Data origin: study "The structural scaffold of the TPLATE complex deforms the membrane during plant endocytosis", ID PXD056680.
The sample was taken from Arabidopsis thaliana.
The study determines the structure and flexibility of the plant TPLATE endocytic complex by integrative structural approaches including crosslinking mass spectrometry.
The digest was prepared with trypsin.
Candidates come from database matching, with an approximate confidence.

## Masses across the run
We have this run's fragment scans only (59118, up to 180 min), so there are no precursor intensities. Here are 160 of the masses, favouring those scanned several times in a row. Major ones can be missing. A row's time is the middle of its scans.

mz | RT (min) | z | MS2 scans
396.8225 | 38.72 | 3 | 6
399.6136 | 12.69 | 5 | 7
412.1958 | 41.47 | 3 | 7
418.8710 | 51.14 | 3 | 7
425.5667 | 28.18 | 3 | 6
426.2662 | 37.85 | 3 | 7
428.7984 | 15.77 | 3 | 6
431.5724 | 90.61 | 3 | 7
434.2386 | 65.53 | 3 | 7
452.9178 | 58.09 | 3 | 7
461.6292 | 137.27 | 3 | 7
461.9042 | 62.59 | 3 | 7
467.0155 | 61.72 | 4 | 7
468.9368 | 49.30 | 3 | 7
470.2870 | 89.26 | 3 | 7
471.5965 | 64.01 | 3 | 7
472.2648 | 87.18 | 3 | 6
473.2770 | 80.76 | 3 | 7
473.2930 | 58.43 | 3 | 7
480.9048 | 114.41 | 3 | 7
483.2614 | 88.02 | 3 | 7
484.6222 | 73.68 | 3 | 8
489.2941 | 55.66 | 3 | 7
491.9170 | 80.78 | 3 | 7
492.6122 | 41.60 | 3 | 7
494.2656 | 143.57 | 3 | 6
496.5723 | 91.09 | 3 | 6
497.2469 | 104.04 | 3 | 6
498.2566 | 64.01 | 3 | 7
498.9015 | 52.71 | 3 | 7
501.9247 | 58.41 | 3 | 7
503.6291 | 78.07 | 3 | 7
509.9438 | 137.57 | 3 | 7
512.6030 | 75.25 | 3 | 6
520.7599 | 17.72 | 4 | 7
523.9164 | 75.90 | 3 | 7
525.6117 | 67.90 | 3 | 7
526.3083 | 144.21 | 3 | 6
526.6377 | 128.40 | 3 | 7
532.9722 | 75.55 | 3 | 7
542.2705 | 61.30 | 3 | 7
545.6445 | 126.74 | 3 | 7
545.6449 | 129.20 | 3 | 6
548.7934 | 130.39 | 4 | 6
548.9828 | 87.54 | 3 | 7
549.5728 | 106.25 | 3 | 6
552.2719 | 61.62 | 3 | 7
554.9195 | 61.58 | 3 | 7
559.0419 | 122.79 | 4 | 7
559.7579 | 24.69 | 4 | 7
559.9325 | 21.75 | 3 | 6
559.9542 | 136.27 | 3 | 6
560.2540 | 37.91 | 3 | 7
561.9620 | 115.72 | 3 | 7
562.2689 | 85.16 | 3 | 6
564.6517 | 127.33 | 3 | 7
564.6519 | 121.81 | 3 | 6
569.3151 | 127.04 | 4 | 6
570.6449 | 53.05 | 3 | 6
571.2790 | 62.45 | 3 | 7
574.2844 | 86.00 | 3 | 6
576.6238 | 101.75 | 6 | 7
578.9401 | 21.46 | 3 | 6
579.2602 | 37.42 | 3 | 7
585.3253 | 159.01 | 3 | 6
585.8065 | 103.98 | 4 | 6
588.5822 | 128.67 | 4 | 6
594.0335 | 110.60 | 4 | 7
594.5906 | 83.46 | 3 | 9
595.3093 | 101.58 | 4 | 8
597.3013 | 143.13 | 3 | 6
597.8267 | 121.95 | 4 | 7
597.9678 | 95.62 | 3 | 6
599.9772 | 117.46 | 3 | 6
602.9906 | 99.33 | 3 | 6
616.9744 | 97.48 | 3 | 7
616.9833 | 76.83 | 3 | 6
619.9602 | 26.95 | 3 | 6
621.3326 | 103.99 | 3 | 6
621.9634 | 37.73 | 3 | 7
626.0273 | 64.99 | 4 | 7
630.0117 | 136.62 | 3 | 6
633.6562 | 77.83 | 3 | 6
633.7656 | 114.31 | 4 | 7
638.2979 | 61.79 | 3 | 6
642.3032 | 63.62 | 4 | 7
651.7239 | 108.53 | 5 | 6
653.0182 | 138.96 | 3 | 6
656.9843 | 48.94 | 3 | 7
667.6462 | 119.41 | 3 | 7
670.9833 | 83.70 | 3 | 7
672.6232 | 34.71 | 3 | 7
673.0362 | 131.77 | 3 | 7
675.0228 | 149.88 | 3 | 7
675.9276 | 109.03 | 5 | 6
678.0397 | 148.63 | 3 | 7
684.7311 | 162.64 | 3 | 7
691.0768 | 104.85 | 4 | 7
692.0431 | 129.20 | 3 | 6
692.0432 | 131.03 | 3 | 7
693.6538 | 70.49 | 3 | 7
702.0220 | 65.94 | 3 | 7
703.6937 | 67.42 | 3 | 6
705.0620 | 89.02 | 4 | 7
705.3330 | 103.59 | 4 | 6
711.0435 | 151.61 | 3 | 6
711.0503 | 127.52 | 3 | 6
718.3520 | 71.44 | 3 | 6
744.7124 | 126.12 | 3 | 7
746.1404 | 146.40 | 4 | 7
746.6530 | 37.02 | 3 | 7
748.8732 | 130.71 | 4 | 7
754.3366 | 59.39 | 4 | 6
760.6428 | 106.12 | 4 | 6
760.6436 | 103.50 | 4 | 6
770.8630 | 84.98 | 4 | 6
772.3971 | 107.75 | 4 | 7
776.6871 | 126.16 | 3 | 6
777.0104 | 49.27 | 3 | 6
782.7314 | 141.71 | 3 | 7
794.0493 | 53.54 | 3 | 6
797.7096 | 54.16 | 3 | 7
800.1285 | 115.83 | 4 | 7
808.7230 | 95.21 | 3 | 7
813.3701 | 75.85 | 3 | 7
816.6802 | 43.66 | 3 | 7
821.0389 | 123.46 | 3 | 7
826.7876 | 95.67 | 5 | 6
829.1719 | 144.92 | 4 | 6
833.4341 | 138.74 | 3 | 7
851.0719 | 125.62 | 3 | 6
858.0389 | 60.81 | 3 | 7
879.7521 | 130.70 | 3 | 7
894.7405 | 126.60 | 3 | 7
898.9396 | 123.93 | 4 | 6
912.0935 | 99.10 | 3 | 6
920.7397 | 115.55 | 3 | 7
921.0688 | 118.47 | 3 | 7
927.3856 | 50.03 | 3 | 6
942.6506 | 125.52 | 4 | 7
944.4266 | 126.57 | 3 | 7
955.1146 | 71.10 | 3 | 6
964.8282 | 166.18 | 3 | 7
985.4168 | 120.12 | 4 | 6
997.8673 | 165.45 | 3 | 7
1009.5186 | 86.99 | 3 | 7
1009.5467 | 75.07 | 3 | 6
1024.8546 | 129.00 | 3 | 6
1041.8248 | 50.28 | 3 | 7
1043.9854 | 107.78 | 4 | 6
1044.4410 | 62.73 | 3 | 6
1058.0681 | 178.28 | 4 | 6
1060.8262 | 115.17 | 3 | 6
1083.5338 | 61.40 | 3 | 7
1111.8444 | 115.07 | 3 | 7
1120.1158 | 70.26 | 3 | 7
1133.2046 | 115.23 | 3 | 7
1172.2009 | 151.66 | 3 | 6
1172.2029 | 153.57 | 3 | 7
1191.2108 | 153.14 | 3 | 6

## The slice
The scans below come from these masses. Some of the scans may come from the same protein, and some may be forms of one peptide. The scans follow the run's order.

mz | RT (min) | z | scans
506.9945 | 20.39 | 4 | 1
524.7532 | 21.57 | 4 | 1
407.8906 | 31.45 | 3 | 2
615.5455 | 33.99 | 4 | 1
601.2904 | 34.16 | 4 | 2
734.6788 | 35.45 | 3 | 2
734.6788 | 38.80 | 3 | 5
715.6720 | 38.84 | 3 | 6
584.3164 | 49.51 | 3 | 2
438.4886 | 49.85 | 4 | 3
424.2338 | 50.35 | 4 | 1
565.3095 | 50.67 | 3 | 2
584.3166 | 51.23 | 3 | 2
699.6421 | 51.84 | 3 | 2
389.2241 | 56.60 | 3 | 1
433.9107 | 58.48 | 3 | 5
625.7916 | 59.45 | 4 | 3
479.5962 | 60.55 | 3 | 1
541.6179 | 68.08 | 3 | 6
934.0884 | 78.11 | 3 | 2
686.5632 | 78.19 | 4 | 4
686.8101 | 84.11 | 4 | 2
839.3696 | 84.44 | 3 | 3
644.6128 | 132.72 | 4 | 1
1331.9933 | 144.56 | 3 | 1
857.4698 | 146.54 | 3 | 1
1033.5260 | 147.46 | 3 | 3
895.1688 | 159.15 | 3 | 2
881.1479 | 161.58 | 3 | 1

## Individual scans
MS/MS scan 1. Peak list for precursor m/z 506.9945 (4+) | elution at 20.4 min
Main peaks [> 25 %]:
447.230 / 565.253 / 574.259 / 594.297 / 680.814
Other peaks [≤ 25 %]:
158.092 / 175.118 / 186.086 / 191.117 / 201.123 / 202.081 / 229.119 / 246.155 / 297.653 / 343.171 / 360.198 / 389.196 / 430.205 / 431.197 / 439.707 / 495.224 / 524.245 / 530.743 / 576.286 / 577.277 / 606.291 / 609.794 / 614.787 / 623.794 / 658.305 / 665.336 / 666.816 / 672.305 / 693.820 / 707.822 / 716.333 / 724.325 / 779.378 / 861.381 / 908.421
Fragment ions: [(175.118, "y1"), (246.155, "y2"), (360.198, "y3"), (447.230, "y4"), (594.297, "y5"), (297.653, "y5 2+"), (665.336, "y6"), (779.378, "y7"), (229.119, "b2"), (524.245, "b5"), (724.325, "b7"), (861.381, "b8"), (431.197, "b8 2+"), (495.224, "b9 2+"), (530.743, "b10 2+"), (574.259, "b11 2+"), (623.794, "b12 2+"), (680.814, "b13 2+"), (716.333, "b14 2+"), (158.092, "y1-NH3"), (343.171, "y3-NH3"), (430.205, "y4-NH3"), (576.286, "y5-H2O"), (577.277, "b6-H2O"), (565.253, "b11-H2O 2+"), (614.787, "b12-H2O 2+"), (672.305, "b13-NH3 2+"), (707.822, "b14-NH3 2+"), (201.123, "a2"), (186.086, "int NA"), (202.081, "int SN")]
Shortlist: {"VESHAAEHQASVNAFSNAR": "99%"}
From: hypothetical protein (AXX17_At5g56720, A0A178UDG0)

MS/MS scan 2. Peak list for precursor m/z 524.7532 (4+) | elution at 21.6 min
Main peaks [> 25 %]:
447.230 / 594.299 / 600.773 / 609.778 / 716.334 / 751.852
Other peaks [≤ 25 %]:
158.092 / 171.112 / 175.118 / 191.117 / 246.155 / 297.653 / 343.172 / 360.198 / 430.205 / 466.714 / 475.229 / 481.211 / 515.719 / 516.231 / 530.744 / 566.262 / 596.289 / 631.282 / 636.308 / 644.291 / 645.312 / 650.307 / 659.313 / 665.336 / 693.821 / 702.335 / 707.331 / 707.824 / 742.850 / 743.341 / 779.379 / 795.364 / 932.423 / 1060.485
Against scan 1, the neutral mass is about 71.03 Da heavier. Shared peaks include that scan's y1, y2, y3, y4, y5, y5 2+, y6 and y7. Moved by the same mass, divided by the ion's charge: scan 1's b7 to 795.364 (b8 here), b8 to 932.423 (b9 here), b8 2+ to 466.714 (b9 2+ here), b9 2+ to 530.744 (b10 2+ here), b10 2+ to 566.262 (b11 2+ here).
Fragment ions: [(175.118, "y1"), (246.155, "y2"), (360.198, "y3"), (447.230, "y4"), (594.299, "y5"), (297.653, "y5 2+"), (665.336, "y6"), (779.379, "y7"), (171.112, "b2"), (795.364, "b8"), (932.423, "b9"), (466.714, "b9 2+"), (1060.485, "b10"), (530.744, "b10 2+"), (566.262, "b11 2+"), (609.778, "b12 2+"), (659.313, "b13 2+"), (716.334, "b14 2+"), (751.852, "b15 2+"), (158.092, "y1-NH3"), (343.172, "y3-NH3"), (430.205, "y4-NH3"), (600.773, "b12-H2O 2+"), (650.307, "b13-H2O 2+"), (707.331, "b14-H2O 2+"), (707.824, "b14-NH3 2+"), (742.850, "b15-H2O 2+"), (743.341, "b15-NH3 2+")]
Shortlist: {"AVESHAAEHQASVNAFSNAR": "99%"}
From: hypothetical protein (AXX17_At5g56720, A0A178UDG0)

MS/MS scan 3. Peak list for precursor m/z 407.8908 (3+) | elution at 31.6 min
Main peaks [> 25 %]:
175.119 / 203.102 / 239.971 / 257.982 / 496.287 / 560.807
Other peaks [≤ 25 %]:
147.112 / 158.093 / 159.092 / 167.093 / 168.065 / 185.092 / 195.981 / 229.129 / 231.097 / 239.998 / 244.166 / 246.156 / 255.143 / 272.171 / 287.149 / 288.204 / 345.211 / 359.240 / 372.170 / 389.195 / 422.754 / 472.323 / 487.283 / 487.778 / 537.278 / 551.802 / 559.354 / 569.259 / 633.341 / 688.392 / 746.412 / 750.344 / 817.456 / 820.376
Fragment ions: [(175.119, "y1"), (246.156, "y2"), (359.240, "y3"), (472.323, "y4"), (559.354, "y5"), (688.392, "y6"), (422.754, "y7 2+"), (496.287, "y8 2+"), (560.807, "y9 2+"), (231.097, "b2"), (750.344, "b6"), (158.093, "y1-NH3"), (229.129, "y2-NH3"), (487.283, "y8-H2O 2+"), (487.778, "y8-NH3 2+"), (551.802, "y9-H2O 2+"), (203.102, "a2")]
Shortlist: {"TEFRESLLAR": "99%"}
From: hypothetical protein (AXX17_At5g56720, A0A178UDG0)

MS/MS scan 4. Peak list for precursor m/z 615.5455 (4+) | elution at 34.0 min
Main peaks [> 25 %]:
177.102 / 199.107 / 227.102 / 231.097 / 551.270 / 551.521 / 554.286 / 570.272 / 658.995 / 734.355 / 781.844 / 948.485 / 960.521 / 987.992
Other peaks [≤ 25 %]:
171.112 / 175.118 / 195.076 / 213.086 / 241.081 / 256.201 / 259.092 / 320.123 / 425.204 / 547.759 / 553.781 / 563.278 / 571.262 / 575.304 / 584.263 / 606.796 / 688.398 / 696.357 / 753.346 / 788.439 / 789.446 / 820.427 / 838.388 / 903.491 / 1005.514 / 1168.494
Fragment ions: [(575.304, "y4"), (688.398, "y5"), (789.446, "y6"), (1005.514, "y8"), (696.357, "y12 2+"), (987.992, "y17 2+"), (658.995, "y17 3+"), (734.355, "y19 3+"), (259.092, "b2"), (241.081, "b2-H2O"), (231.097, "a2"), (584.263, "int PENKD")]
Shortlist: {"EEPEPENKDPFAASETINKE[Carbamidomethyl]K": "25%", "EEPEPENKDPFAASETINK[Carbamidomethyl]EK": "10%"}
From: hypothetical protein (AXX17_At5g56720, A0A178UDG0), if the peptide is right

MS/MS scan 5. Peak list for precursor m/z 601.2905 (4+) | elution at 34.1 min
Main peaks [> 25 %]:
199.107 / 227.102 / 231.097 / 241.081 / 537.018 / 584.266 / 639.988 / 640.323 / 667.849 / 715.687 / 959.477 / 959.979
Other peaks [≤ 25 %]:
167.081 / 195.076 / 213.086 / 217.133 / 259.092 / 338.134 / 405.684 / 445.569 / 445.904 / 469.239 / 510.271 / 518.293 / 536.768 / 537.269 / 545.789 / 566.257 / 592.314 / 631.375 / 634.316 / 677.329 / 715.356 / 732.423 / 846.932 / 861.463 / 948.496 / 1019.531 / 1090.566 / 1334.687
Fragment ions: [(518.293, "y4"), (631.375, "y5"), (732.423, "y6"), (861.463, "y7"), (948.496, "y8"), (1019.531, "y9"), (510.271, "y9 2+"), (1090.566, "y10"), (545.789, "y10 2+"), (1334.687, "y12"), (667.849, "y12 2+"), (445.569, "y12 3+"), (959.477, "y17 2+"), (639.988, "y17 3+"), (715.356, "y19 3+"), (536.768, "y19 4+"), (259.092, "b2"), (241.081, "b2-H2O"), (338.134, "b3-H2O"), (231.097, "a2"), (199.107, "int EP-CO"), (213.086, "int DP"), (227.102, "int EP"), (469.239, "int PENK"), (584.266, "int PENKD"), (445.904, "y12 3+ 13C"), (537.018, "y19 4+ 13C"), (537.269, "y19 4+ 13C2"), (640.323, "y17 3+ 13C"), (715.687, "y19 3+ 13C"), (959.979, "y17 2+ 13C")]
Shortlist: {"EEPEPENKDPFAASETINKEK": "99%"}
From: hypothetical protein (AXX17_At5g56720, A0A178UDG0)

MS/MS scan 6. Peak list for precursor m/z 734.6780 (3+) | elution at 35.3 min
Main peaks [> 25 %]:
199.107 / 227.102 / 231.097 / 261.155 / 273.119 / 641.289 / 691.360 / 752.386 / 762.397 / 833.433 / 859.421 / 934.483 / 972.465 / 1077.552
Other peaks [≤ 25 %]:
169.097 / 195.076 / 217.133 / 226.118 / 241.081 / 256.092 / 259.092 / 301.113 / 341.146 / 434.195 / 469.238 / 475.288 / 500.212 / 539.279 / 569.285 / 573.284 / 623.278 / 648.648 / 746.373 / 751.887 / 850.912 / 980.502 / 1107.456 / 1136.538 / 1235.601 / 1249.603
Compared with scan 5, this peptide measures about 200.12 Da lighter. Shared peaks include that scan's b2. Moved by the same mass, divided by the ion's charge: that scan's y17 2+ to 859.421 (y15 2+ here), y19 3+ to 648.648 (y17 3+ here).
Fragment ions: [(261.155, "y2"), (475.288, "y4"), (691.360, "y6"), (762.397, "y7"), (833.433, "y8"), (980.502, "y9"), (1077.552, "y10"), (539.279, "y10 2+"), (1249.603, "y11"), (746.373, "y13 2+"), (859.421, "y15 2+"), (972.465, "y17 2+"), (648.648, "y17 3+"), (259.092, "b2"), (850.912, "y15-NH3 2+"), (241.081, "b2-H2O"), (1107.456, "b9-H2O"), (231.097, "a2"), (199.107, "int EP-CO"), (227.102, "int EP"), (341.146, "int PEN"), (469.238, "int PENK"), (641.289, "int PENKD[Carbamidomethyl]")]
Shortlist: {"EEPEPENKD[Carbamidomethyl]PFAASETINK": "85%", "EEPEPENK[Carbamidomethyl]DPFAASETINK": "5%"}
From: hypothetical protein (AXX17_At5g56720, A0A178UDG0)

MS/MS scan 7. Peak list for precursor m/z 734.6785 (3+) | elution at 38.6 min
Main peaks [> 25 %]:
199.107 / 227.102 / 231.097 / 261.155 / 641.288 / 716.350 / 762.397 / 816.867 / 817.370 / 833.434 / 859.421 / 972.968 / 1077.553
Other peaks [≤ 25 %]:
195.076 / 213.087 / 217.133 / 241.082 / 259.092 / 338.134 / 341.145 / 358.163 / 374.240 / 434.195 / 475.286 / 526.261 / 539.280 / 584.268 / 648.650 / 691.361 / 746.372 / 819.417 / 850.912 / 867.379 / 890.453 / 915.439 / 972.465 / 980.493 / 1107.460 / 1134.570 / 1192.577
Fragment ions: [(261.155, "y2"), (374.240, "y3"), (475.286, "y4"), (691.361, "y6"), (762.397, "y7"), (833.434, "y8"), (980.493, "y9"), (1077.553, "y10"), (539.280, "y10 2+"), (1192.577, "y11"), (746.372, "y13 2+"), (859.421, "y15 2+"), (972.465, "y17 2+"), (648.650, "y17 3+"), (259.092, "b2"), (850.912, "y15-NH3 2+"), (241.082, "b2-H2O"), (338.134, "b3-H2O"), (1107.460, "b9-H2O"), (231.097, "a2"), (199.107, "int EP-CO"), (213.087, "int DP"), (227.102, "int EP"), (341.145, "int PEN"), (526.261, "int PENK[Carbamidomethyl]"), (641.288, "int PENK[Carbamidomethyl]D"), (972.968, "y17 2+ 13C")]
Shortlist: {"EEPEPENK[Carbamidomethyl]DPFAASETINK": "50%", "EEPEPE[Carbamidomethyl]NKDPFAASETINK": "15%", "EEPEPENKD[Carbamidomethyl]PFAASETINK": "10%"}
From: hypothetical protein (AXX17_At5g56720, A0A178UDG0), if the peptide is right

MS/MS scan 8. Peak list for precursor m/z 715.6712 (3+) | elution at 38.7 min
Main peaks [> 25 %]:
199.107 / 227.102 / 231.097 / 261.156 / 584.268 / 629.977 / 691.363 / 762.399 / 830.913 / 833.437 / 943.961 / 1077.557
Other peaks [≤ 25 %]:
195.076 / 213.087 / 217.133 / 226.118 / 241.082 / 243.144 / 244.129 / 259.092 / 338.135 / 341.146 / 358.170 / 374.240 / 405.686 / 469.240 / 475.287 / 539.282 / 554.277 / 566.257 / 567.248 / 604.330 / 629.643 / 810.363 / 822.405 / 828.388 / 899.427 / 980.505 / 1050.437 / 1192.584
Compared with scan 6, this peptide measures about 57.02 Da lighter. Shared peaks include scan 6's y2, y4, y6, y7, y8, y9, y10 and y10 2+. Shifted by that mass, divided by the ion's charge: scan 6's y11 to 1192.584, y15 2+ to 830.913, y17 2+ to 943.961, y17 3+ to 629.643.
Fragment ions: [(261.156, "y2"), (374.240, "y3"), (475.287, "y4"), (604.330, "y5"), (691.363, "y6"), (762.399, "y7"), (833.437, "y8"), (980.505, "y9"), (1077.557, "y10"), (539.282, "y10 2+"), (1192.584, "y11"), (830.913, "y15 2+"), (943.961, "y17 2+"), (629.643, "y17 3+"), (259.092, "b2"), (243.144, "y2-H2O"), (244.129, "y2-NH3"), (822.405, "y15-NH3 2+"), (241.082, "b2-H2O"), (338.135, "b3-H2O"), (1050.437, "b9-H2O"), (231.097, "a2"), (199.107, "int EP-CO"), (213.087, "int DP"), (227.102, "int EP"), (341.146, "int PEN"), (358.170, "int NKD"), (469.240, "int PENK"), (584.268, "int PENKD"), (629.977, "y17 3+ 13C")]
Shortlist: {"EEPEPENKDPFAASETINK": "99%"}
From: hypothetical protein (AXX17_At5g56720, A0A178UDG0)

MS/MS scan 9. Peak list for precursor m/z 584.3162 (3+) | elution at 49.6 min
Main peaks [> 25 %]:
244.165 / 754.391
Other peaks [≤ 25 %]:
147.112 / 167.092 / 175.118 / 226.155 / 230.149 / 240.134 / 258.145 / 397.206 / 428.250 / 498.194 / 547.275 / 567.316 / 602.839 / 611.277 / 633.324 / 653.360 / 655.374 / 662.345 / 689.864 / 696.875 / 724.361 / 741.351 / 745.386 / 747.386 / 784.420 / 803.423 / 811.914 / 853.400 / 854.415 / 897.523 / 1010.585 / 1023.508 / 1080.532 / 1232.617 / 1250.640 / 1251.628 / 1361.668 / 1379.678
Fragment ions: [(147.112, "y1"), (244.165, "y2"), (547.275, "y5"), (741.351, "y6"), (662.345, "y12 2+"), (811.914, "y15 2+"), (258.145, "b2"), (428.250, "b4"), (655.374, "b7"), (784.420, "b8"), (1010.585, "b10"), (602.839, "b11 2+"), (653.360, "b12 2+"), (696.875, "b13 2+"), (754.391, "b14 2+"), (226.155, "y2-H2O"), (240.134, "b2-H2O"), (745.386, "b14-H2O 2+"), (230.149, "a2"), (498.194, "int H[Carbamidomethyl]TSD")]
Shortlist: {"KEGLGGLELLH[Carbamidomethyl]TSDPK": "90%"}
From: hypothetical protein (AXX17_At5g56720, A0A178UDG0)

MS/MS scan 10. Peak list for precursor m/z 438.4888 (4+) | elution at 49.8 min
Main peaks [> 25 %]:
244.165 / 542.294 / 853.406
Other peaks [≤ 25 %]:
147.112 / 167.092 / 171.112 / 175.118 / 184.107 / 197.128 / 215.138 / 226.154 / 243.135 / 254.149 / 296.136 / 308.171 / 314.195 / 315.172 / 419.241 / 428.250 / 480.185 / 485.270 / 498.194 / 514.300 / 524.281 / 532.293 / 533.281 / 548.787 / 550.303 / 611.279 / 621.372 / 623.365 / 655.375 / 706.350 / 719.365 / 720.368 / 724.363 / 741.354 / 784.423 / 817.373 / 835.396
The same neutral mass as scan 9, in a different charge state and at about the same time. Recurring here: that scan's b4, b7, b8, y1, y2 and y6.
Fragment ions: [(147.112, "y1"), (244.165, "y2"), (741.354, "y6"), (548.787, "y9 2+"), (315.172, "b3"), (428.250, "b4"), (485.270, "b5"), (542.294, "b6"), (655.375, "b7"), (784.423, "b8"), (226.154, "y2-H2O"), (524.281, "b6-H2O"), (514.300, "a6"), (171.112, "int GL"), (215.138, "int LE-CO"), (243.135, "int LE"), (296.136, "int H[Carbamidomethyl]T"), (308.171, "int LH[Carbamidomethyl]"), (498.194, "int H[Carbamidomethyl]TSD")]
Shortlist: {"KEGLGGLELLH[Carbamidomethyl]TSDPK": "65%", "KEGLGGLELLHTSD[Carbamidomethyl]PK": "10%"}
From: hypothetical protein (AXX17_At5g56720, A0A178UDG0), if the peptide is right

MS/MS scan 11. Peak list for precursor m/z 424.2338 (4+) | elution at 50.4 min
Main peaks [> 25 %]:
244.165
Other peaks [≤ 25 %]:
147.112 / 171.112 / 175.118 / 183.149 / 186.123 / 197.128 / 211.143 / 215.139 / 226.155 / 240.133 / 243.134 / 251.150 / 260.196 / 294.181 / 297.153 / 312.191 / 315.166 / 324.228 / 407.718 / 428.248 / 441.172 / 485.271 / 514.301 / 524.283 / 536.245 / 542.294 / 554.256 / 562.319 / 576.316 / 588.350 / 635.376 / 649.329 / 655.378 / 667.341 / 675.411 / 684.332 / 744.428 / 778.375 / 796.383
Compared with scan 9, this peptide measures about 57.02 Da lighter. Recurring here: that scan's b4, b7, y1 and y2. Moved by the same mass: that scan's y6 to 684.332.
Fragment ions: [(147.112, "y1"), (244.165, "y2"), (684.332, "y6"), (315.166, "b3"), (428.248, "b4"), (485.271, "b5"), (542.294, "b6"), (655.378, "b7"), (226.155, "y2-H2O"), (240.133, "b2-H2O"), (297.153, "b3-H2O"), (524.283, "b6-H2O"), (514.301, "a6"), (171.112, "int GL"), (215.139, "int LE-CO"), (243.134, "int LE"), (251.150, "int LH"), (441.172, "int HTSD")]
Shortlist: {"KEGLGGLELLHTSDPK": "99%"}
From: hypothetical protein (AXX17_At5g56720, A0A178UDG0)

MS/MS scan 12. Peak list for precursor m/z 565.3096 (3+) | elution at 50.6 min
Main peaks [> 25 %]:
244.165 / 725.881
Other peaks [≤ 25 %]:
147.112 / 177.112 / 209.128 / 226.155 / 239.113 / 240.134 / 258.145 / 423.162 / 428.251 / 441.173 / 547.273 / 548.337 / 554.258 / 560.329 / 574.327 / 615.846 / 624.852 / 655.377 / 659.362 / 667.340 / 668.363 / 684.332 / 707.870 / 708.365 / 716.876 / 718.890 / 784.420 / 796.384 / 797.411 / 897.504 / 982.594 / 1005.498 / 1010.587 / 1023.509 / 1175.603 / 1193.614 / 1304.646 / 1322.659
The same neutral mass as scan 11, in a different charge state and at about the same time. Shared peaks include scan 11's b4, b7, y1, y2 and y6.
Fragment ions: [(147.112, "y1"), (244.165, "y2"), (547.273, "y5"), (684.332, "y6"), (797.411, "y7"), (718.890, "y14 2+"), (258.145, "b2"), (428.251, "b4"), (655.377, "b7"), (784.420, "b8"), (897.504, "b9"), (1010.587, "b10"), (574.327, "b11 2+"), (624.852, "b12 2+"), (668.363, "b13 2+"), (725.881, "b14 2+"), (226.155, "y2-H2O"), (240.134, "b2-H2O"), (615.846, "b12-H2O 2+"), (659.362, "b13-H2O 2+"), (716.876, "b14-H2O 2+"), (982.594, "a10"), (239.113, "int HT"), (441.173, "int HTSD")]
Shortlist: {"KEGLGGLELLHTSDPK": "99%"}
From: hypothetical protein (AXX17_At5g56720, A0A178UDG0)

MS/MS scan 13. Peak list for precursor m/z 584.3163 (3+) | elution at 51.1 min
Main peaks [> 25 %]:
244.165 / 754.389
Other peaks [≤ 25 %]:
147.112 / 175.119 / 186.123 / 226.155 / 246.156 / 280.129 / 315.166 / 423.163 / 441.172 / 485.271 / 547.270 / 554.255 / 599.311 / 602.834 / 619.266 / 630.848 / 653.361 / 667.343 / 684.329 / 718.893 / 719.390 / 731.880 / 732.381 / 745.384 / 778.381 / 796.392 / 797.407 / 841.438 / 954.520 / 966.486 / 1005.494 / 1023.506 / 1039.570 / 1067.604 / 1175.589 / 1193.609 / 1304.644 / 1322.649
Same precursor as scan 9. A modification may sit on another residue here, which would move the fragments between the two sites. Recurring here: scan 9's b11 2+, b12 2+, b14 2+, y1, y2 and y5.
Fragment ions: [(147.112, "y1"), (244.165, "y2"), (547.270, "y5"), (684.329, "y6"), (797.407, "y7"), (718.893, "y14 2+"), (186.123, "b1"), (315.166, "b2"), (485.271, "b4"), (599.311, "b6"), (841.438, "b8"), (954.520, "b9"), (1067.604, "b10"), (602.834, "b11 2+"), (653.361, "b12 2+"), (754.389, "b14 2+"), (226.155, "y2-H2O"), (745.384, "b14-H2O 2+"), (441.172, "int HTSD"), (719.390, "y14 2+ 13C")]
Shortlist: {"[Carbamidomethyl]-KEGLGGLELLHTSDPK": "50%", "K[Carbamidomethyl]EGLGGLELLHTSDPK": "35%"}
From: hypothetical protein (AXX17_At5g56720, A0A178UDG0)

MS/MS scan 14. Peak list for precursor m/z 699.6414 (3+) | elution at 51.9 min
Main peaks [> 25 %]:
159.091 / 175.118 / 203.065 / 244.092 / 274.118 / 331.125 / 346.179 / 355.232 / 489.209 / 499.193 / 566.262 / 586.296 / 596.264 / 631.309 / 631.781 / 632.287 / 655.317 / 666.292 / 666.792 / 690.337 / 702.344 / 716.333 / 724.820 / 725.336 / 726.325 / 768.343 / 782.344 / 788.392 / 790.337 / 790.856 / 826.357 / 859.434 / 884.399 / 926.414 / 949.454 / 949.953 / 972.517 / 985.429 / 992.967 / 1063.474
Fragment ions: [(655.317, "y6"), (926.414, "y9"), (1063.474, "y10"), (725.336, "y14 2+"), (790.856, "y15 2+"), (244.092, "b3"), (331.125, "b4"), (790.337, "b15 2+"), (631.781, "y12-NH3 2+"), (716.333, "y14-H2O 2+"), (782.344, "y15-NH3 2+"), (499.193, "b5-H2O"), (159.091, "immonium W"), (632.287, "y12-NH3 2+ 13C")]
Shortlist: {"GADSWMAVESHAAEHQASVN": "90%"}
From: hypothetical protein (AXX17_At5g56720, A0A178UDG0)

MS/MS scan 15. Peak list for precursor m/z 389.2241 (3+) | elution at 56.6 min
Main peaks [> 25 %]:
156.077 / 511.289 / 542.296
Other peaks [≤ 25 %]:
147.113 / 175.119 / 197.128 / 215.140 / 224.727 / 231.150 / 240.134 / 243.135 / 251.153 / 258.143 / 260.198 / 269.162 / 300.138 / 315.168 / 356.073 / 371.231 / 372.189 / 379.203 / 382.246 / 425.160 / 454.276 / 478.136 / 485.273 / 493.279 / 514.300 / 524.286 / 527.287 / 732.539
Relative to scan 11, this peptide measures about 528.26 Da lighter. Shared peaks include scan 11's b3, b5 and b6. Shifted by that mass: that scan's y6 to 156.077 (y1 here).
Fragment ions: [(156.077, "y1"), (269.162, "y2"), (382.246, "y3"), (511.289, "y4"), (258.143, "b2"), (315.168, "b3"), (485.273, "b5"), (542.296, "b6"), (251.153, "y2-H2O"), (493.279, "y4-H2O"), (240.134, "b2-H2O"), (524.286, "b6-H2O"), (514.300, "a6"), (215.140, "int LE-CO"), (243.135, "int LE")]
Shortlist: {"KEGLGGLELLH": "99%"}
From: hypothetical protein (AXX17_At5g56720, A0A178UDG0)

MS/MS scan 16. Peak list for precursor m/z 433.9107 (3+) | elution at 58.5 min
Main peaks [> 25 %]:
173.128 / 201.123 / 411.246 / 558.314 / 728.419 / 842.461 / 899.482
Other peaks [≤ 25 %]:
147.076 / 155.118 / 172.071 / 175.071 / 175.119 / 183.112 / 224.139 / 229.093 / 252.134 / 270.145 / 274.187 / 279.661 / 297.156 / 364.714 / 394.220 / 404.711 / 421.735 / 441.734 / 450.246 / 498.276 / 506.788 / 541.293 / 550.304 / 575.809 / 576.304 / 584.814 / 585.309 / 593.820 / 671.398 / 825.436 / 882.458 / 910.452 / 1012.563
Fragment ions: [(175.119, "y1"), (274.187, "y2"), (411.246, "y3"), (558.314, "y4"), (279.661, "y4 2+"), (671.398, "y5"), (728.419, "y6"), (364.714, "y6 2+"), (842.461, "y7"), (421.735, "y7 2+"), (899.482, "y8"), (450.246, "y8 2+"), (1012.563, "y9"), (506.788, "y9 2+"), (550.304, "y10 2+"), (593.820, "y11 2+"), (201.123, "b2"), (394.220, "y3-NH3"), (541.293, "y4-NH3"), (825.436, "y7-NH3"), (882.458, "y8-NH3"), (441.734, "y8-NH3 2+"), (498.276, "y9-NH3 2+"), (584.814, "y11-H2O 2+"), (585.309, "y11-NH3 2+"), (183.112, "b2-H2O"), (270.145, "b3-H2O"), (173.128, "a2"), (147.076, "int SS-CO"), (172.071, "int GN"), (175.071, "int SS"), (229.093, "int GNG")]
Shortlist: {"ISSLGNGLFHVR": "99%"}
From: hypothetical protein (AXX17_At5g56720, A0A178UDG0)

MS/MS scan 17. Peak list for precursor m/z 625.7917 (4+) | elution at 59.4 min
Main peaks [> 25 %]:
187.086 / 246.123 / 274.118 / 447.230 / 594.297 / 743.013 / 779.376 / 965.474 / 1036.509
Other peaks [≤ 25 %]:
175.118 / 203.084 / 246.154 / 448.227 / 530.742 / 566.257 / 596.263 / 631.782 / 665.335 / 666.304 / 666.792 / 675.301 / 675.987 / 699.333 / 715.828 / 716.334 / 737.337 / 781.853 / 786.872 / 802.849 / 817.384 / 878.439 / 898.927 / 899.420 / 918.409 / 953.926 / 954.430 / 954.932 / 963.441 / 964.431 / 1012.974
Against scan 2, the neutral mass is about 404.15 Da heavier. The peaks in common include scan 2's y1, y2, y4, y5, y6 and y7. Shifted by that mass, divided by the ion's charge: scan 2's b14 2+ to 918.409 (b17 2+ here), b15 2+ to 953.926 (b18 2+ here).
Fragment ions: [(175.118, "y1"), (246.154, "y2"), (447.230, "y4"), (594.297, "y5"), (665.335, "y6"), (779.376, "y7"), (878.439, "y8"), (965.474, "y9"), (1036.509, "y10"), (786.872, "y15 2+"), (898.927, "y17 2+"), (963.441, "y18 2+"), (1012.974, "y19 2+"), (699.333, "y20 3+"), (743.013, "y21 3+"), (274.118, "b2"), (918.409, "b17 2+"), (953.926, "b18 2+"), (954.430, "y18-H2O 2+"), (954.932, "y18-NH3 2+"), (802.849, "b15-H2O 2+"), (246.123, "a2"), (203.084, "int MA")]
Shortlist: {"SWMAVESHAAEHQASVNAFSNAR": "99%"}
From: hypothetical protein (AXX17_At5g56720, A0A178UDG0)

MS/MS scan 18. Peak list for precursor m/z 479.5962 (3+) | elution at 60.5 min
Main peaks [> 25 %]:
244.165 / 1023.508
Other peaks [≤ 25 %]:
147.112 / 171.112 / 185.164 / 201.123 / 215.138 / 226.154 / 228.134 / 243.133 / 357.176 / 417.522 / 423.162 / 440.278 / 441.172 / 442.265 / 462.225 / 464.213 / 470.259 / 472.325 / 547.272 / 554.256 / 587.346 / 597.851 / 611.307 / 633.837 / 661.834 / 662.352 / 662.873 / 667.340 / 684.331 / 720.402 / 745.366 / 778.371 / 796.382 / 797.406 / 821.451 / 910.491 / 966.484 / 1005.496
Compared with scan 11, this peptide measures about 257.14 Da lighter. The peaks in common include that scan's y1, y2 and y6. Shifted by that mass: that scan's b4 to 171.112 (b2 here), b5 to 228.134 (b3 here).
Fragment ions: [(147.112, "y1"), (244.165, "y2"), (547.272, "y5"), (684.331, "y6"), (797.406, "y7"), (910.491, "y8"), (633.837, "y12 2+"), (171.112, "b2"), (228.134, "b3"), (226.154, "y2-H2O"), (215.138, "int LE-CO"), (243.133, "int LE"), (357.176, "int GGLE"), (441.172, "int HTSD")]
Shortlist: {"GLGGLELLHTSDPK": "99%"}
From: hypothetical protein (AXX17_At5g56720, A0A178UDG0)

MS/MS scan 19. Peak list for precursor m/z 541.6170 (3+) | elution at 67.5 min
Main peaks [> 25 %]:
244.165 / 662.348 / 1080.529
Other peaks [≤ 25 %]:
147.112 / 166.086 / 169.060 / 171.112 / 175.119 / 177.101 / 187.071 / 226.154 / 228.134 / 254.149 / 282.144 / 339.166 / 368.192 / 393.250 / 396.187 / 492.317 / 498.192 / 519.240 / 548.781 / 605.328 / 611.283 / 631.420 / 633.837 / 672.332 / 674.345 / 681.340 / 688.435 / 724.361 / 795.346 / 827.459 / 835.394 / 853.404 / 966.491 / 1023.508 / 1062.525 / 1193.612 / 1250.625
Relative to scan 12, this peptide measures about 71.08 Da lighter. Shared peaks include scan 12's y1 and y2. Shifted by that mass: scan 12's b2 to 187.071.
Fragment ions: [(147.112, "y1"), (244.165, "y2"), (548.781, "y9 2+"), (605.328, "y10 2+"), (633.837, "y11 2+"), (662.348, "y12 2+"), (187.071, "b2"), (226.154, "y2-H2O"), (169.060, "b2-H2O"), (282.144, "b3-H2O"), (339.166, "b4-H2O"), (396.187, "b5-H2O"), (681.340, "b13-H2O 2+"), (171.112, "int GL"), (228.134, "int GLG"), (498.192, "int H[Carbamidomethyl]TSD")]
Shortlist: {"EGLGGLELLH[Carbamidomethyl]TSDPK": "55%", "EGLGGLE[Carbamidomethyl]LLHTSDPK": "10%", "EGLGGLELLHTSD[Carbamidomethyl]PK": "5%"}
From: hypothetical protein (AXX17_At5g56720, A0A178UDG0), if the peptide is right

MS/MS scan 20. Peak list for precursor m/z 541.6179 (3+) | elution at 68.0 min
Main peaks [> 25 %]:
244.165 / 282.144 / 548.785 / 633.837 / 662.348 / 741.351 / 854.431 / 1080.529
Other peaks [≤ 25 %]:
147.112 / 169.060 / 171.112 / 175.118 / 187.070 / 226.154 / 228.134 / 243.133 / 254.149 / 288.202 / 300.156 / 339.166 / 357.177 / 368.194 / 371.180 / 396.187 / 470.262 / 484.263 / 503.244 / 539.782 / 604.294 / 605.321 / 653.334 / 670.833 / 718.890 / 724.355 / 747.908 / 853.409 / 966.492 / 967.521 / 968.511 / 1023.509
Against scan 11, the neutral mass is about 71.07 Da lighter. Shared peaks include scan 11's y1 and y2. Shifted by that mass: that scan's b4 to 357.177.
Fragment ions: [(147.112, "y1"), (244.165, "y2"), (503.244, "y4"), (604.294, "y5"), (741.351, "y6"), (371.180, "y6 2+"), (854.431, "y7"), (967.521, "y8"), (484.263, "y8 2+"), (548.785, "y9 2+"), (605.321, "y10 2+"), (633.837, "y11 2+"), (662.348, "y12 2+"), (718.890, "y13 2+"), (187.070, "b2"), (300.156, "b3"), (357.177, "b4"), (226.154, "y2-H2O"), (539.782, "y9-H2O 2+"), (169.060, "b2-H2O"), (282.144, "b3-H2O"), (339.166, "b4-H2O"), (396.187, "b5-H2O"), (171.112, "int GL"), (228.134, "int GLG"), (243.133, "int LE")]
Shortlist: {"EGLGGLELLHTSD[Carbamidomethyl]PK": "70%"}
From: hypothetical protein (AXX17_At5g56720, A0A178UDG0), if the peptide is right

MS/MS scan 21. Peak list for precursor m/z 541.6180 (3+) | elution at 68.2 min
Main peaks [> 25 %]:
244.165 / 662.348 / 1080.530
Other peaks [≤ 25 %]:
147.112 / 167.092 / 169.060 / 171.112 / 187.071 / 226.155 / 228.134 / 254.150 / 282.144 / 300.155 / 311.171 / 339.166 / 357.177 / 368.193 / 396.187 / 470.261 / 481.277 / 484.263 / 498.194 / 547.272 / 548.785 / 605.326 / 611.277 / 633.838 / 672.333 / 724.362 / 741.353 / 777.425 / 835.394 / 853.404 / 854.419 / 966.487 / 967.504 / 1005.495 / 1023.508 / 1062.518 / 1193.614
Compared with scan 11, the neutral mass is about 71.07 Da lighter. Recurring here: scan 11's y1 and y2. Shifted by that mass: scan 11's b4 to 357.177.
Fragment ions: [(147.112, "y1"), (244.165, "y2"), (547.272, "y5"), (741.353, "y6"), (484.263, "y8 2+"), (548.785, "y9 2+"), (605.326, "y10 2+"), (633.838, "y11 2+"), (662.348, "y12 2+"), (187.071, "b2"), (300.155, "b3"), (357.177, "b4"), (226.155, "y2-H2O"), (169.060, "b2-H2O"), (282.144, "b3-H2O"), (339.166, "b4-H2O"), (396.187, "b5-H2O"), (171.112, "int GL"), (228.134, "int GLG"), (498.194, "int H[Carbamidomethyl]TSD")]
Shortlist: {"EGLGGLELLH[Carbamidomethyl]TSDPK": "75%"}
From: hypothetical protein (AXX17_At5g56720, A0A178UDG0), if the peptide is right

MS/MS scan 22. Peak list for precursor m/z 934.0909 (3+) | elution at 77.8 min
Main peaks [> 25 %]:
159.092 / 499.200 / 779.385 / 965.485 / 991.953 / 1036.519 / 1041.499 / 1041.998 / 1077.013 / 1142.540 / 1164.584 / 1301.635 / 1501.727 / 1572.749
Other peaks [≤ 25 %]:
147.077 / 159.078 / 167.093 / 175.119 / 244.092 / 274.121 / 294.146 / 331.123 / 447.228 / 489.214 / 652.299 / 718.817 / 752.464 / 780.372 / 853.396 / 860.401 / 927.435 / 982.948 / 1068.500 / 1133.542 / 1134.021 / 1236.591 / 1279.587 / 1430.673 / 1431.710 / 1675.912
Against scan 17, this peptide measures about 300.11 Da heavier. Shared peaks include that scan's y1, y4, y7, y9 and y10.
Fragment ions: [(175.119, "y1"), (447.228, "y4"), (779.385, "y7"), (965.485, "y9"), (1036.519, "y10"), (1164.584, "y11"), (1301.635, "y12"), (1430.673, "y13"), (1501.727, "y14"), (1572.749, "y15"), (927.435, "y17 2+"), (991.953, "y18 2+"), (1041.499, "y19 2+"), (1077.013, "y20 2+"), (1142.540, "y21 2+"), (244.092, "b3"), (331.123, "b4"), (982.948, "y18-H2O 2+"), (1068.500, "y20-NH3 2+"), (1133.542, "y21-H2O 2+"), (1134.021, "y21-NH3 2+"), (499.200, "b5-H2O"), (159.078, "int AS"), (274.121, "int SW"), (159.092, "immonium W"), (1041.998, "y19 2+ 13C")]
Shortlist: {"GADSWMAVESH[Carbamidomethyl]AAEHQASVNAFSNAR": "70%"}
From: hypothetical protein (AXX17_At5g56720, A0A178UDG0), if the peptide is right

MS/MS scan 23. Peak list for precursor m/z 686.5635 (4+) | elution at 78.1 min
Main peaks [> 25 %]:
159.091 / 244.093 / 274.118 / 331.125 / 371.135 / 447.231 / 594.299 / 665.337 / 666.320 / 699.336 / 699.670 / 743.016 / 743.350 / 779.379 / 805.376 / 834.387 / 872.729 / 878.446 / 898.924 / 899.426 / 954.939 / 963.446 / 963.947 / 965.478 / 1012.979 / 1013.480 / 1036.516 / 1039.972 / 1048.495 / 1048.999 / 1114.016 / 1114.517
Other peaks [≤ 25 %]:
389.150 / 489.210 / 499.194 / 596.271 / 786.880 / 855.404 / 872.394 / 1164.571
Against scan 17, the neutral mass is about 243.09 Da heavier. Recurring here: that scan's y9, y10, y15 2+, y17 2+, y18 2+, y19 2+, y20 3+ and y21 3+.
Fragment ions: [(447.231, "y4"), (594.299, "y5"), (665.337, "y6"), (779.379, "y7"), (878.446, "y8"), (965.478, "y9"), (1036.516, "y10"), (1164.571, "y11"), (786.880, "y15 2+"), (855.404, "y16 2+"), (898.924, "y17 2+"), (963.446, "y18 2+"), (1012.979, "y19 2+"), (1048.495, "y20 2+"), (699.336, "y20 3+"), (1114.016, "y21 2+"), (743.016, "y21 3+"), (872.394, "y24 3+"), (244.093, "b3"), (331.125, "b4"), (954.939, "y18-NH3 2+"), (499.194, "b5-H2O"), (274.118, "int SW"), (159.091, "immonium W"), (699.670, "y20 3+ 13C"), (743.350, "y21 3+ 13C"), (872.729, "y24 3+ 13C"), (899.426, "y17 2+ 13C"), (963.947, "y18 2+ 13C"), (1013.480, "y19 2+ 13C"), (1048.999, "y20 2+ 13C"), (1114.517, "y21 2+ 13C")]
Shortlist: {"GADSWMAVESHAAEHQASVNAFSNAR": "99%"}
From: hypothetical protein (AXX17_At5g56720, A0A178UDG0)

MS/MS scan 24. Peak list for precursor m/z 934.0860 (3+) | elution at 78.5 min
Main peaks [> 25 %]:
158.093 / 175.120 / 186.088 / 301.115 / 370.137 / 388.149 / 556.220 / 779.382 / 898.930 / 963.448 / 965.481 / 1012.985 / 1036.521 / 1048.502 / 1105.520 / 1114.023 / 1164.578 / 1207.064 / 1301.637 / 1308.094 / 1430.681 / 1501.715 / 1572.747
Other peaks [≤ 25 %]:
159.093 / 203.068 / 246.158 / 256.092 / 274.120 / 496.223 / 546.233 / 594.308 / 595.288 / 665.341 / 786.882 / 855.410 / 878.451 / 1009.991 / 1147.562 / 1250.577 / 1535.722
Compared with scan 23, the neutral mass is about 57.01 Da heavier. Recurring here: that scan's y11, y15 2+, y16 2+, y17 2+, y18 2+, y19 2+, y20 2+ and y21 2+.
Fragment ions: [(175.120, "y1"), (246.158, "y2"), (665.341, "y6"), (779.382, "y7"), (878.451, "y8"), (965.481, "y9"), (1036.521, "y10"), (1164.578, "y11"), (1301.637, "y12"), (1430.681, "y13"), (1501.715, "y14"), (1572.747, "y15"), (786.882, "y15 2+"), (855.410, "y16 2+"), (898.930, "y17 2+"), (963.448, "y18 2+"), (1012.985, "y19 2+"), (1048.502, "y20 2+"), (1114.023, "y21 2+"), (1207.064, "y22 2+"), (1250.577, "y23 2+"), (1308.094, "y24 2+"), (186.088, "b2"), (301.115, "b3"), (388.149, "b4"), (1147.562, "y11-NH3"), (370.137, "b4-H2O"), (556.220, "b5-H2O"), (158.093, "a2"), (203.068, "int DS"), (274.120, "int SW"), (159.093, "immonium W")]
Shortlist: {"[Carbamidomethyl]-GADSWMAVESHAAEHQASVNAFSNAR": "70%"}
From: hypothetical protein (AXX17_At5g56720, A0A178UDG0), if the peptide is right

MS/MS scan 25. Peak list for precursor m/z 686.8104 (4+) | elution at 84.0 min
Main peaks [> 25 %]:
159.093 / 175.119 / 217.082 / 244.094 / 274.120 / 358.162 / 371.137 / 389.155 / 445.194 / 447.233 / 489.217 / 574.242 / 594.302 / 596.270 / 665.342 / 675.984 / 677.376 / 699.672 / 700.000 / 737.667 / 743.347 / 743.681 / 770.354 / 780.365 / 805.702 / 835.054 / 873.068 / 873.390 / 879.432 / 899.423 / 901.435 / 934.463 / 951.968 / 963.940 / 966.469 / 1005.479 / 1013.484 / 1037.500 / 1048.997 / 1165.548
Compared with scan 23, the neutral mass is about 0.99 Da heavier. Recurring here: that scan's b3, y4, y5 and y6. Moved by the same mass: that scan's y7 to 780.365, y8 to 879.432, y9 to 966.469, y10 to 1037.500, y11 to 1165.548.
Fragment ions: [(175.119, "y1"), (447.233, "y4"), (594.302, "y5"), (665.342, "y6"), (780.365, "y7"), (879.432, "y8"), (966.469, "y9"), (1037.500, "y10"), (1165.548, "y11"), (899.423, "y17 2+"), (963.940, "y18 2+"), (1013.484, "y19 2+"), (675.984, "y19 3+"), (1048.997, "y20 2+"), (699.672, "y20 3+"), (743.347, "y21 3+"), (244.094, "b3"), (217.082, "int ES"), (274.120, "int SW"), (159.093, "immonium W"), (743.681, "y21 3+ 13C")]
Shortlist: {"GADSWMAVESHAAEHQASVN[Deamidated]AFSNAR": "99%"}
From: hypothetical protein (AXX17_At5g56720, A0A178UDG0)

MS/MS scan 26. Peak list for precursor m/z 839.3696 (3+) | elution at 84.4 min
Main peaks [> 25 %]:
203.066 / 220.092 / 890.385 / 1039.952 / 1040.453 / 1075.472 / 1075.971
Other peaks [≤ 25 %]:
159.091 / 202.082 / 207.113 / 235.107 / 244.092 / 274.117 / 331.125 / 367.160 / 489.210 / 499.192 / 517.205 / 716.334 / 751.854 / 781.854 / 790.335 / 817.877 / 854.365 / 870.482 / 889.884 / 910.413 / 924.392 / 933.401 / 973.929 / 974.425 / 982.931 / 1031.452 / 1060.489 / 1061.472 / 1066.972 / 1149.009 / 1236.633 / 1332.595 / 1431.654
Relative to scan 23, this peptide measures about 227.14 Da lighter. Shared peaks include that scan's b3 and b4. Moved by the same mass: that scan's y4 to 220.092 (y2 here), y5 to 367.160 (y3 here).
Fragment ions: [(220.092, "y2"), (367.160, "y3"), (244.092, "b3"), (331.125, "b4"), (517.205, "b5"), (790.335, "b15 2+"), (854.365, "b16 2+"), (889.884, "b17 2+"), (933.401, "b18 2+"), (982.931, "b19 2+"), (1039.952, "b20 2+"), (1075.472, "b21 2+"), (1149.009, "b22 2+"), (202.082, "y2-H2O"), (203.066, "y2-NH3"), (499.192, "b5-H2O"), (924.392, "b18-H2O 2+"), (973.929, "b19-H2O 2+"), (974.425, "b19-NH3 2+"), (1031.452, "b20-NH3 2+"), (1066.972, "b21-NH3 2+"), (489.210, "a5"), (207.113, "int FS-CO"), (235.107, "int FS"), (274.117, "int SW"), (159.091, "immonium W"), (890.385, "b17 2+ 13C"), (1040.453, "b20 2+ 13C"), (1075.971, "b21 2+ 13C")]
Shortlist: {"GADSWMAVESHAAEHQASVNAFSN": "90%"}
From: hypothetical protein (AXX17_At5g56720, A0A178UDG0)

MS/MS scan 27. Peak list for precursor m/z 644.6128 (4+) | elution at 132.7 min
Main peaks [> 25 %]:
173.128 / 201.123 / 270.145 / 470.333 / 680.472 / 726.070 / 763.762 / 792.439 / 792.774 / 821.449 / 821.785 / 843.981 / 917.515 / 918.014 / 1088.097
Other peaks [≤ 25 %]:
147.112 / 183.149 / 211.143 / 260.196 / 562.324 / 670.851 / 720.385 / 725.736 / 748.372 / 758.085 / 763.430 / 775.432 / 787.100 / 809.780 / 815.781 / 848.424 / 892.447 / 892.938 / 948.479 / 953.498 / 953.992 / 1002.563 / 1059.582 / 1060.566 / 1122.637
Against scan 16, the neutral mass is about 1275.71 Da heavier. Recurring here: scan 16's b2. Shifted by that mass, divided by the ion's charge: scan 16's y4 2+ to 917.515 (y16 2+ here), y6 2+ to 1002.563 (y18 2+ here), y7 2+ to 1059.582 (y19 2+ here), y8 2+ to 1088.097 (y20 2+ here).
Fragment ions: [(147.112, "y1"), (260.196, "y2"), (470.333, "y4"), (680.472, "y6"), (1122.637, "y10"), (843.981, "y15 2+"), (917.515, "y16 2+"), (1002.563, "y18 2+"), (1059.582, "y19 2+"), (1088.097, "y20 2+"), (725.736, "y20 3+"), (763.430, "y21 3+"), (792.439, "y22 3+"), (821.449, "y23 3+"), (201.123, "b2"), (948.479, "b18 2+"), (270.145, "b3-H2O"), (173.128, "a2"), (183.149, "int PI-CO"), (211.143, "int PI"), (763.762, "y21 3+ 13C"), (792.774, "y22 3+ 13C"), (821.785, "y23 3+ 13C"), (918.014, "y16 2+ 13C")]
Shortlist: {"ISSLGNGLFHVRTAPSEEPIPILK": "99%"}
From: hypothetical protein (AXX17_At5g56720, A0A178UDG0)

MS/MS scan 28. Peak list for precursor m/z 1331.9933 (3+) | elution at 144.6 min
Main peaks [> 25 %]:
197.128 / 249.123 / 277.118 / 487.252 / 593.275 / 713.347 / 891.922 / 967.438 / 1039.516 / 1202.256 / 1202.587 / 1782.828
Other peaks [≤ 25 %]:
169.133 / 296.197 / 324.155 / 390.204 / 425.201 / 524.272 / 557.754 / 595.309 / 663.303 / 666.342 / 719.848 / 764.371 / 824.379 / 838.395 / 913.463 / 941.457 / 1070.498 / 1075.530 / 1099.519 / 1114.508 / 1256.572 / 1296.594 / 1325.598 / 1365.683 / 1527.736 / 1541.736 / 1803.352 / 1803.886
Fragment ions: [(1099.519, "y9"), (1782.828, "y15"), (891.922, "y15 2+"), (941.457, "y16 2+"), (1039.516, "y18 2+"), (1202.256, "y34 3+"), (277.118, "b2"), (390.204, "b3"), (487.252, "b4"), (713.347, "b6"), (913.463, "b8"), (824.379, "y7-H2O"), (249.123, "a2"), (169.133, "int PV-CO"), (197.128, "int PV"), (296.197, "int PVV"), (324.155, "int PPE"), (425.201, "int PPET"), (524.272, "int PPETV"), (595.309, "int PPETVA"), (1202.587, "y34 3+ 13C")]
Shortlist: {"FELPPETVAAGDEFAASLAPVVPESEQLKEEPEPENK": "90%"}
From: hypothetical protein (AXX17_At5g56720, A0A178UDG0)

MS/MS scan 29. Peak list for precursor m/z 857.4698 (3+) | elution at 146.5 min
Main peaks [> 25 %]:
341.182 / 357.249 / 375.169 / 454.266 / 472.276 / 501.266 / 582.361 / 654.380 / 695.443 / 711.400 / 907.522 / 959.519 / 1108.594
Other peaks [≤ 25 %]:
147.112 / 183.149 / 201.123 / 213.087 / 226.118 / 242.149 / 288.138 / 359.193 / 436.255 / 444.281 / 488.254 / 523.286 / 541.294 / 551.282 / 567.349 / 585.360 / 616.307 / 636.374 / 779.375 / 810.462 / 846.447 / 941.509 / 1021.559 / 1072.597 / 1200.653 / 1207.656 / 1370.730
Fragment ions: no assignments
Shortlist: unidentified

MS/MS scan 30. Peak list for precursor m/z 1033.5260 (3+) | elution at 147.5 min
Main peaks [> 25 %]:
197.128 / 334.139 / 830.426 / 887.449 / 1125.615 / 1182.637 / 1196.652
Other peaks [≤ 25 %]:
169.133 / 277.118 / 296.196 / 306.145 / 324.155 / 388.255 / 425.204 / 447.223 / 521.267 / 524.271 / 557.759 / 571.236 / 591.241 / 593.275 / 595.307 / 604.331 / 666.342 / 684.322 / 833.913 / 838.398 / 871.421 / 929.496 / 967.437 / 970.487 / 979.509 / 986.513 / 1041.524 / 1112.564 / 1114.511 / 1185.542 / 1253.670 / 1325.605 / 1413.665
Fragment ions: [(388.255, "y3"), (604.331, "y5"), (830.426, "y7"), (929.496, "y8"), (1125.615, "y10"), (1196.652, "y11"), (334.139, "b2"), (447.223, "b3"), (871.421, "b7"), (970.487, "b8"), (1041.524, "b9"), (1112.564, "b10"), (1413.665, "b13"), (306.145, "a2"), (169.133, "int PV-CO"), (197.128, "int PV"), (277.118, "int EF"), (296.196, "int PVV"), (324.155, "int PPE"), (425.204, "int PPET"), (524.271, "int PPETV"), (571.236, "int PESEQ"), (595.307, "int PPETVA"), (684.322, "int PESEQL")]
Shortlist: {"[Carbamidomethyl]-FELPPETVAAGDEFAASLAPVVPESEQLK": "35%"}
From: hypothetical protein (AXX17_At5g56720, A0A178UDG0), if the peptide is right

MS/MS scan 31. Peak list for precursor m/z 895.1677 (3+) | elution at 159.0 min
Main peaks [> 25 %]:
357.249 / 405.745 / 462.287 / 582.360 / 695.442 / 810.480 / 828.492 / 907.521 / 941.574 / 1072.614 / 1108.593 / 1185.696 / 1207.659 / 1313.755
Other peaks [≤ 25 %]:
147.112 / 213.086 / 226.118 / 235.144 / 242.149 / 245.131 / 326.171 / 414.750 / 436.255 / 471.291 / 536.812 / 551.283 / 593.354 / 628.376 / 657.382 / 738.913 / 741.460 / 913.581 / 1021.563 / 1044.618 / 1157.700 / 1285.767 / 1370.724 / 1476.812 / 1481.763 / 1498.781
Fragment ions: [(147.112, "y1"), (357.249, "y3"), (582.360, "y5"), (695.442, "y6"), (907.521, "y8"), (1021.563, "y9"), (1108.593, "y10"), (1207.659, "y11"), (1370.724, "y12"), (1498.781, "y13"), (628.376, "b6"), (741.460, "b7"), (828.492, "b8"), (414.750, "b8 2+"), (941.574, "b9"), (471.291, "b9 2+"), (1072.614, "b10"), (536.812, "b10 2+"), (1185.696, "b11"), (593.354, "b11 2+"), (1313.755, "b12"), (657.382, "b12 2+"), (1476.812, "b13"), (738.913, "b13 2+"), (1481.763, "y13-NH3"), (462.287, "b9-H2O 2+"), (913.581, "a9"), (1044.618, "a10"), (1157.700, "a11"), (1285.767, "a12"), (213.086, "int PD"), (226.118, "int PQ"), (242.149, "int IQ"), (245.131, "int LM"), (326.171, "int PDL"), (436.255, "int LPQP"), (551.283, "int PDLPQ")]
Shortlist: {"RISGTLLSLMIQYVSNPDLPQPLK": "99%"}
From: hypothetical protein (AXX17_At5g56720, A0A178UDG0)

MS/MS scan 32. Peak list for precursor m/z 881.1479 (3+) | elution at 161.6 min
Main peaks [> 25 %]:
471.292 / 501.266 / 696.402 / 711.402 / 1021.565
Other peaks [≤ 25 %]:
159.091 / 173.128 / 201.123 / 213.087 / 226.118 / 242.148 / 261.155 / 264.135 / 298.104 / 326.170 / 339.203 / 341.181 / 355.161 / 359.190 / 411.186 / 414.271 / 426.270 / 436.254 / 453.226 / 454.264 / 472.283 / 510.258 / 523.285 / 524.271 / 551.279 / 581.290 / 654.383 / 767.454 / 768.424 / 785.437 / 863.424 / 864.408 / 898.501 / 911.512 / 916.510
Fragment ions: [(261.155, "y2"), (471.292, "y4"), (696.402, "y6"), (1021.565, "y9"), (201.123, "b2"), (359.190, "b4"), (916.510, "b9"), (341.181, "b4-H2O"), (454.264, "b5-H2O"), (654.383, "b7-H2O"), (898.501, "b9-H2O"), (173.128, "a2"), (213.087, "int PD"), (226.118, "int PQ"), (242.148, "int IQ"), (326.170, "int PDL"), (339.203, "int LPQ"), (436.254, "int LPQP"), (551.279, "int PDLPQ")]
Shortlist: {"ISGTLLSLMIQYVSNPDLPQPLKN": "90%"}
From: hypothetical protein (AXX17_At5g56720, A0A178UDG0)

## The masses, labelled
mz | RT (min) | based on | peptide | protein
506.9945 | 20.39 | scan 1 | VESHAAEHQASVNAFSNAR | hypothetical protein (A0A178UDG0)
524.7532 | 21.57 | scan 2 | AVESHAAEHQASVNAFSNAR | hypothetical protein (A0A178UDG0)
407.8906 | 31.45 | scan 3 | TEFRESLLAR | hypothetical protein (A0A178UDG0)
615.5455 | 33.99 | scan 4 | EEPEPENKDPFAASETINKE[Carbamidomethyl]K (only a guess) | hypothetical protein (A0A178UDG0), if the peptide is right
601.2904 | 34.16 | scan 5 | EEPEPENKDPFAASETINKEK | hypothetical protein (A0A178UDG0)
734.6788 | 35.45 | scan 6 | EEPEPENKD[Carbamidomethyl]PFAASETINK (site uncertain) | hypothetical protein (A0A178UDG0)
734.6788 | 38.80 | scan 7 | EEPEPENK[Carbamidomethyl]DPFAASETINK (only a guess) | hypothetical protein (A0A178UDG0), if the peptide is right
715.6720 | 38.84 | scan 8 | EEPEPENKDPFAASETINK | hypothetical protein (A0A178UDG0)
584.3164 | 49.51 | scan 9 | KEGLGGLELLH[Carbamidomethyl]TSDPK | hypothetical protein (A0A178UDG0)
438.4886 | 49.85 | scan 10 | KEGLGGLELLH[Carbamidomethyl]TSDPK (uncertain) | hypothetical protein (A0A178UDG0), if the peptide is right
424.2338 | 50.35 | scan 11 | KEGLGGLELLHTSDPK | hypothetical protein (A0A178UDG0)
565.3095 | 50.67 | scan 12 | KEGLGGLELLHTSDPK | hypothetical protein (A0A178UDG0)
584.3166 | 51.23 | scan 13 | [Carbamidomethyl]-KEGLGGLELLHTSDPK (site uncertain) | hypothetical protein (A0A178UDG0)
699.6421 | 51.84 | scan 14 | GADSWMAVESHAAEHQASVN | hypothetical protein (A0A178UDG0)
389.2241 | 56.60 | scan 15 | KEGLGGLELLH | hypothetical protein (A0A178UDG0)
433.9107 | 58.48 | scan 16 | ISSLGNGLFHVR | hypothetical protein (A0A178UDG0)
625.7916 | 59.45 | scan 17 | SWMAVESHAAEHQASVNAFSNAR | hypothetical protein (A0A178UDG0)
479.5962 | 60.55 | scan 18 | GLGGLELLHTSDPK | hypothetical protein (A0A178UDG0)
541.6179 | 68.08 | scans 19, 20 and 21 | EGLGGLELLH[Carbamidomethyl]TSDPK (uncertain) | hypothetical protein (A0A178UDG0), if the peptide is right
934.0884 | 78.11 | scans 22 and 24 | [Carbamidomethyl]-GADSWMAVESHAAEHQASVNAFSNAR (uncertain) | hypothetical protein (A0A178UDG0), if the peptide is right
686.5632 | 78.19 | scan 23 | GADSWMAVESHAAEHQASVNAFSNAR | hypothetical protein (A0A178UDG0)
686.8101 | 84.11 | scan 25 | GADSWMAVESHAAEHQASVN[Deamidated]AFSNAR | hypothetical protein (A0A178UDG0)
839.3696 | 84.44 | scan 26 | GADSWMAVESHAAEHQASVNAFSN | hypothetical protein (A0A178UDG0)
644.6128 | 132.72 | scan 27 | ISSLGNGLFHVRTAPSEEPIPILK | hypothetical protein (A0A178UDG0)
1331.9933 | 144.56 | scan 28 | FELPPETVAAGDEFAASLAPVVPESEQLKEEPEPENK | hypothetical protein (A0A178UDG0)
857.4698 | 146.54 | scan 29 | unlabelled | -
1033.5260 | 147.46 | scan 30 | [Carbamidomethyl]-FELPPETVAAGDEFAASLAPVVPESEQLK (only a guess) | hypothetical protein (A0A178UDG0), if the peptide is right
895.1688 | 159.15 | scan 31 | RISGTLLSLMIQYVSNPDLPQPLK | hypothetical protein (A0A178UDG0)
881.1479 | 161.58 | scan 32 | ISGTLLSLMIQYVSNPDLPQPLKN | hypothetical protein (A0A178UDG0)

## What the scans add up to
- Scans 1, 2, 3, 5, 6, 8, 9, 11, 12, 13, 14, 15, 16, 17, 18, 23, 25, 26, 27, 28, 31 and 32: 17 peptides of hypothetical protein (AXX17_At5g56720, A0A178UDG0). These scans cover residues 208-283, 373-388, 420-429, 474-497 and 516-540 of its 646 residues. Scans 4, 7, 10, 19, 20, 21, 22, 24 and 30 may belong here too.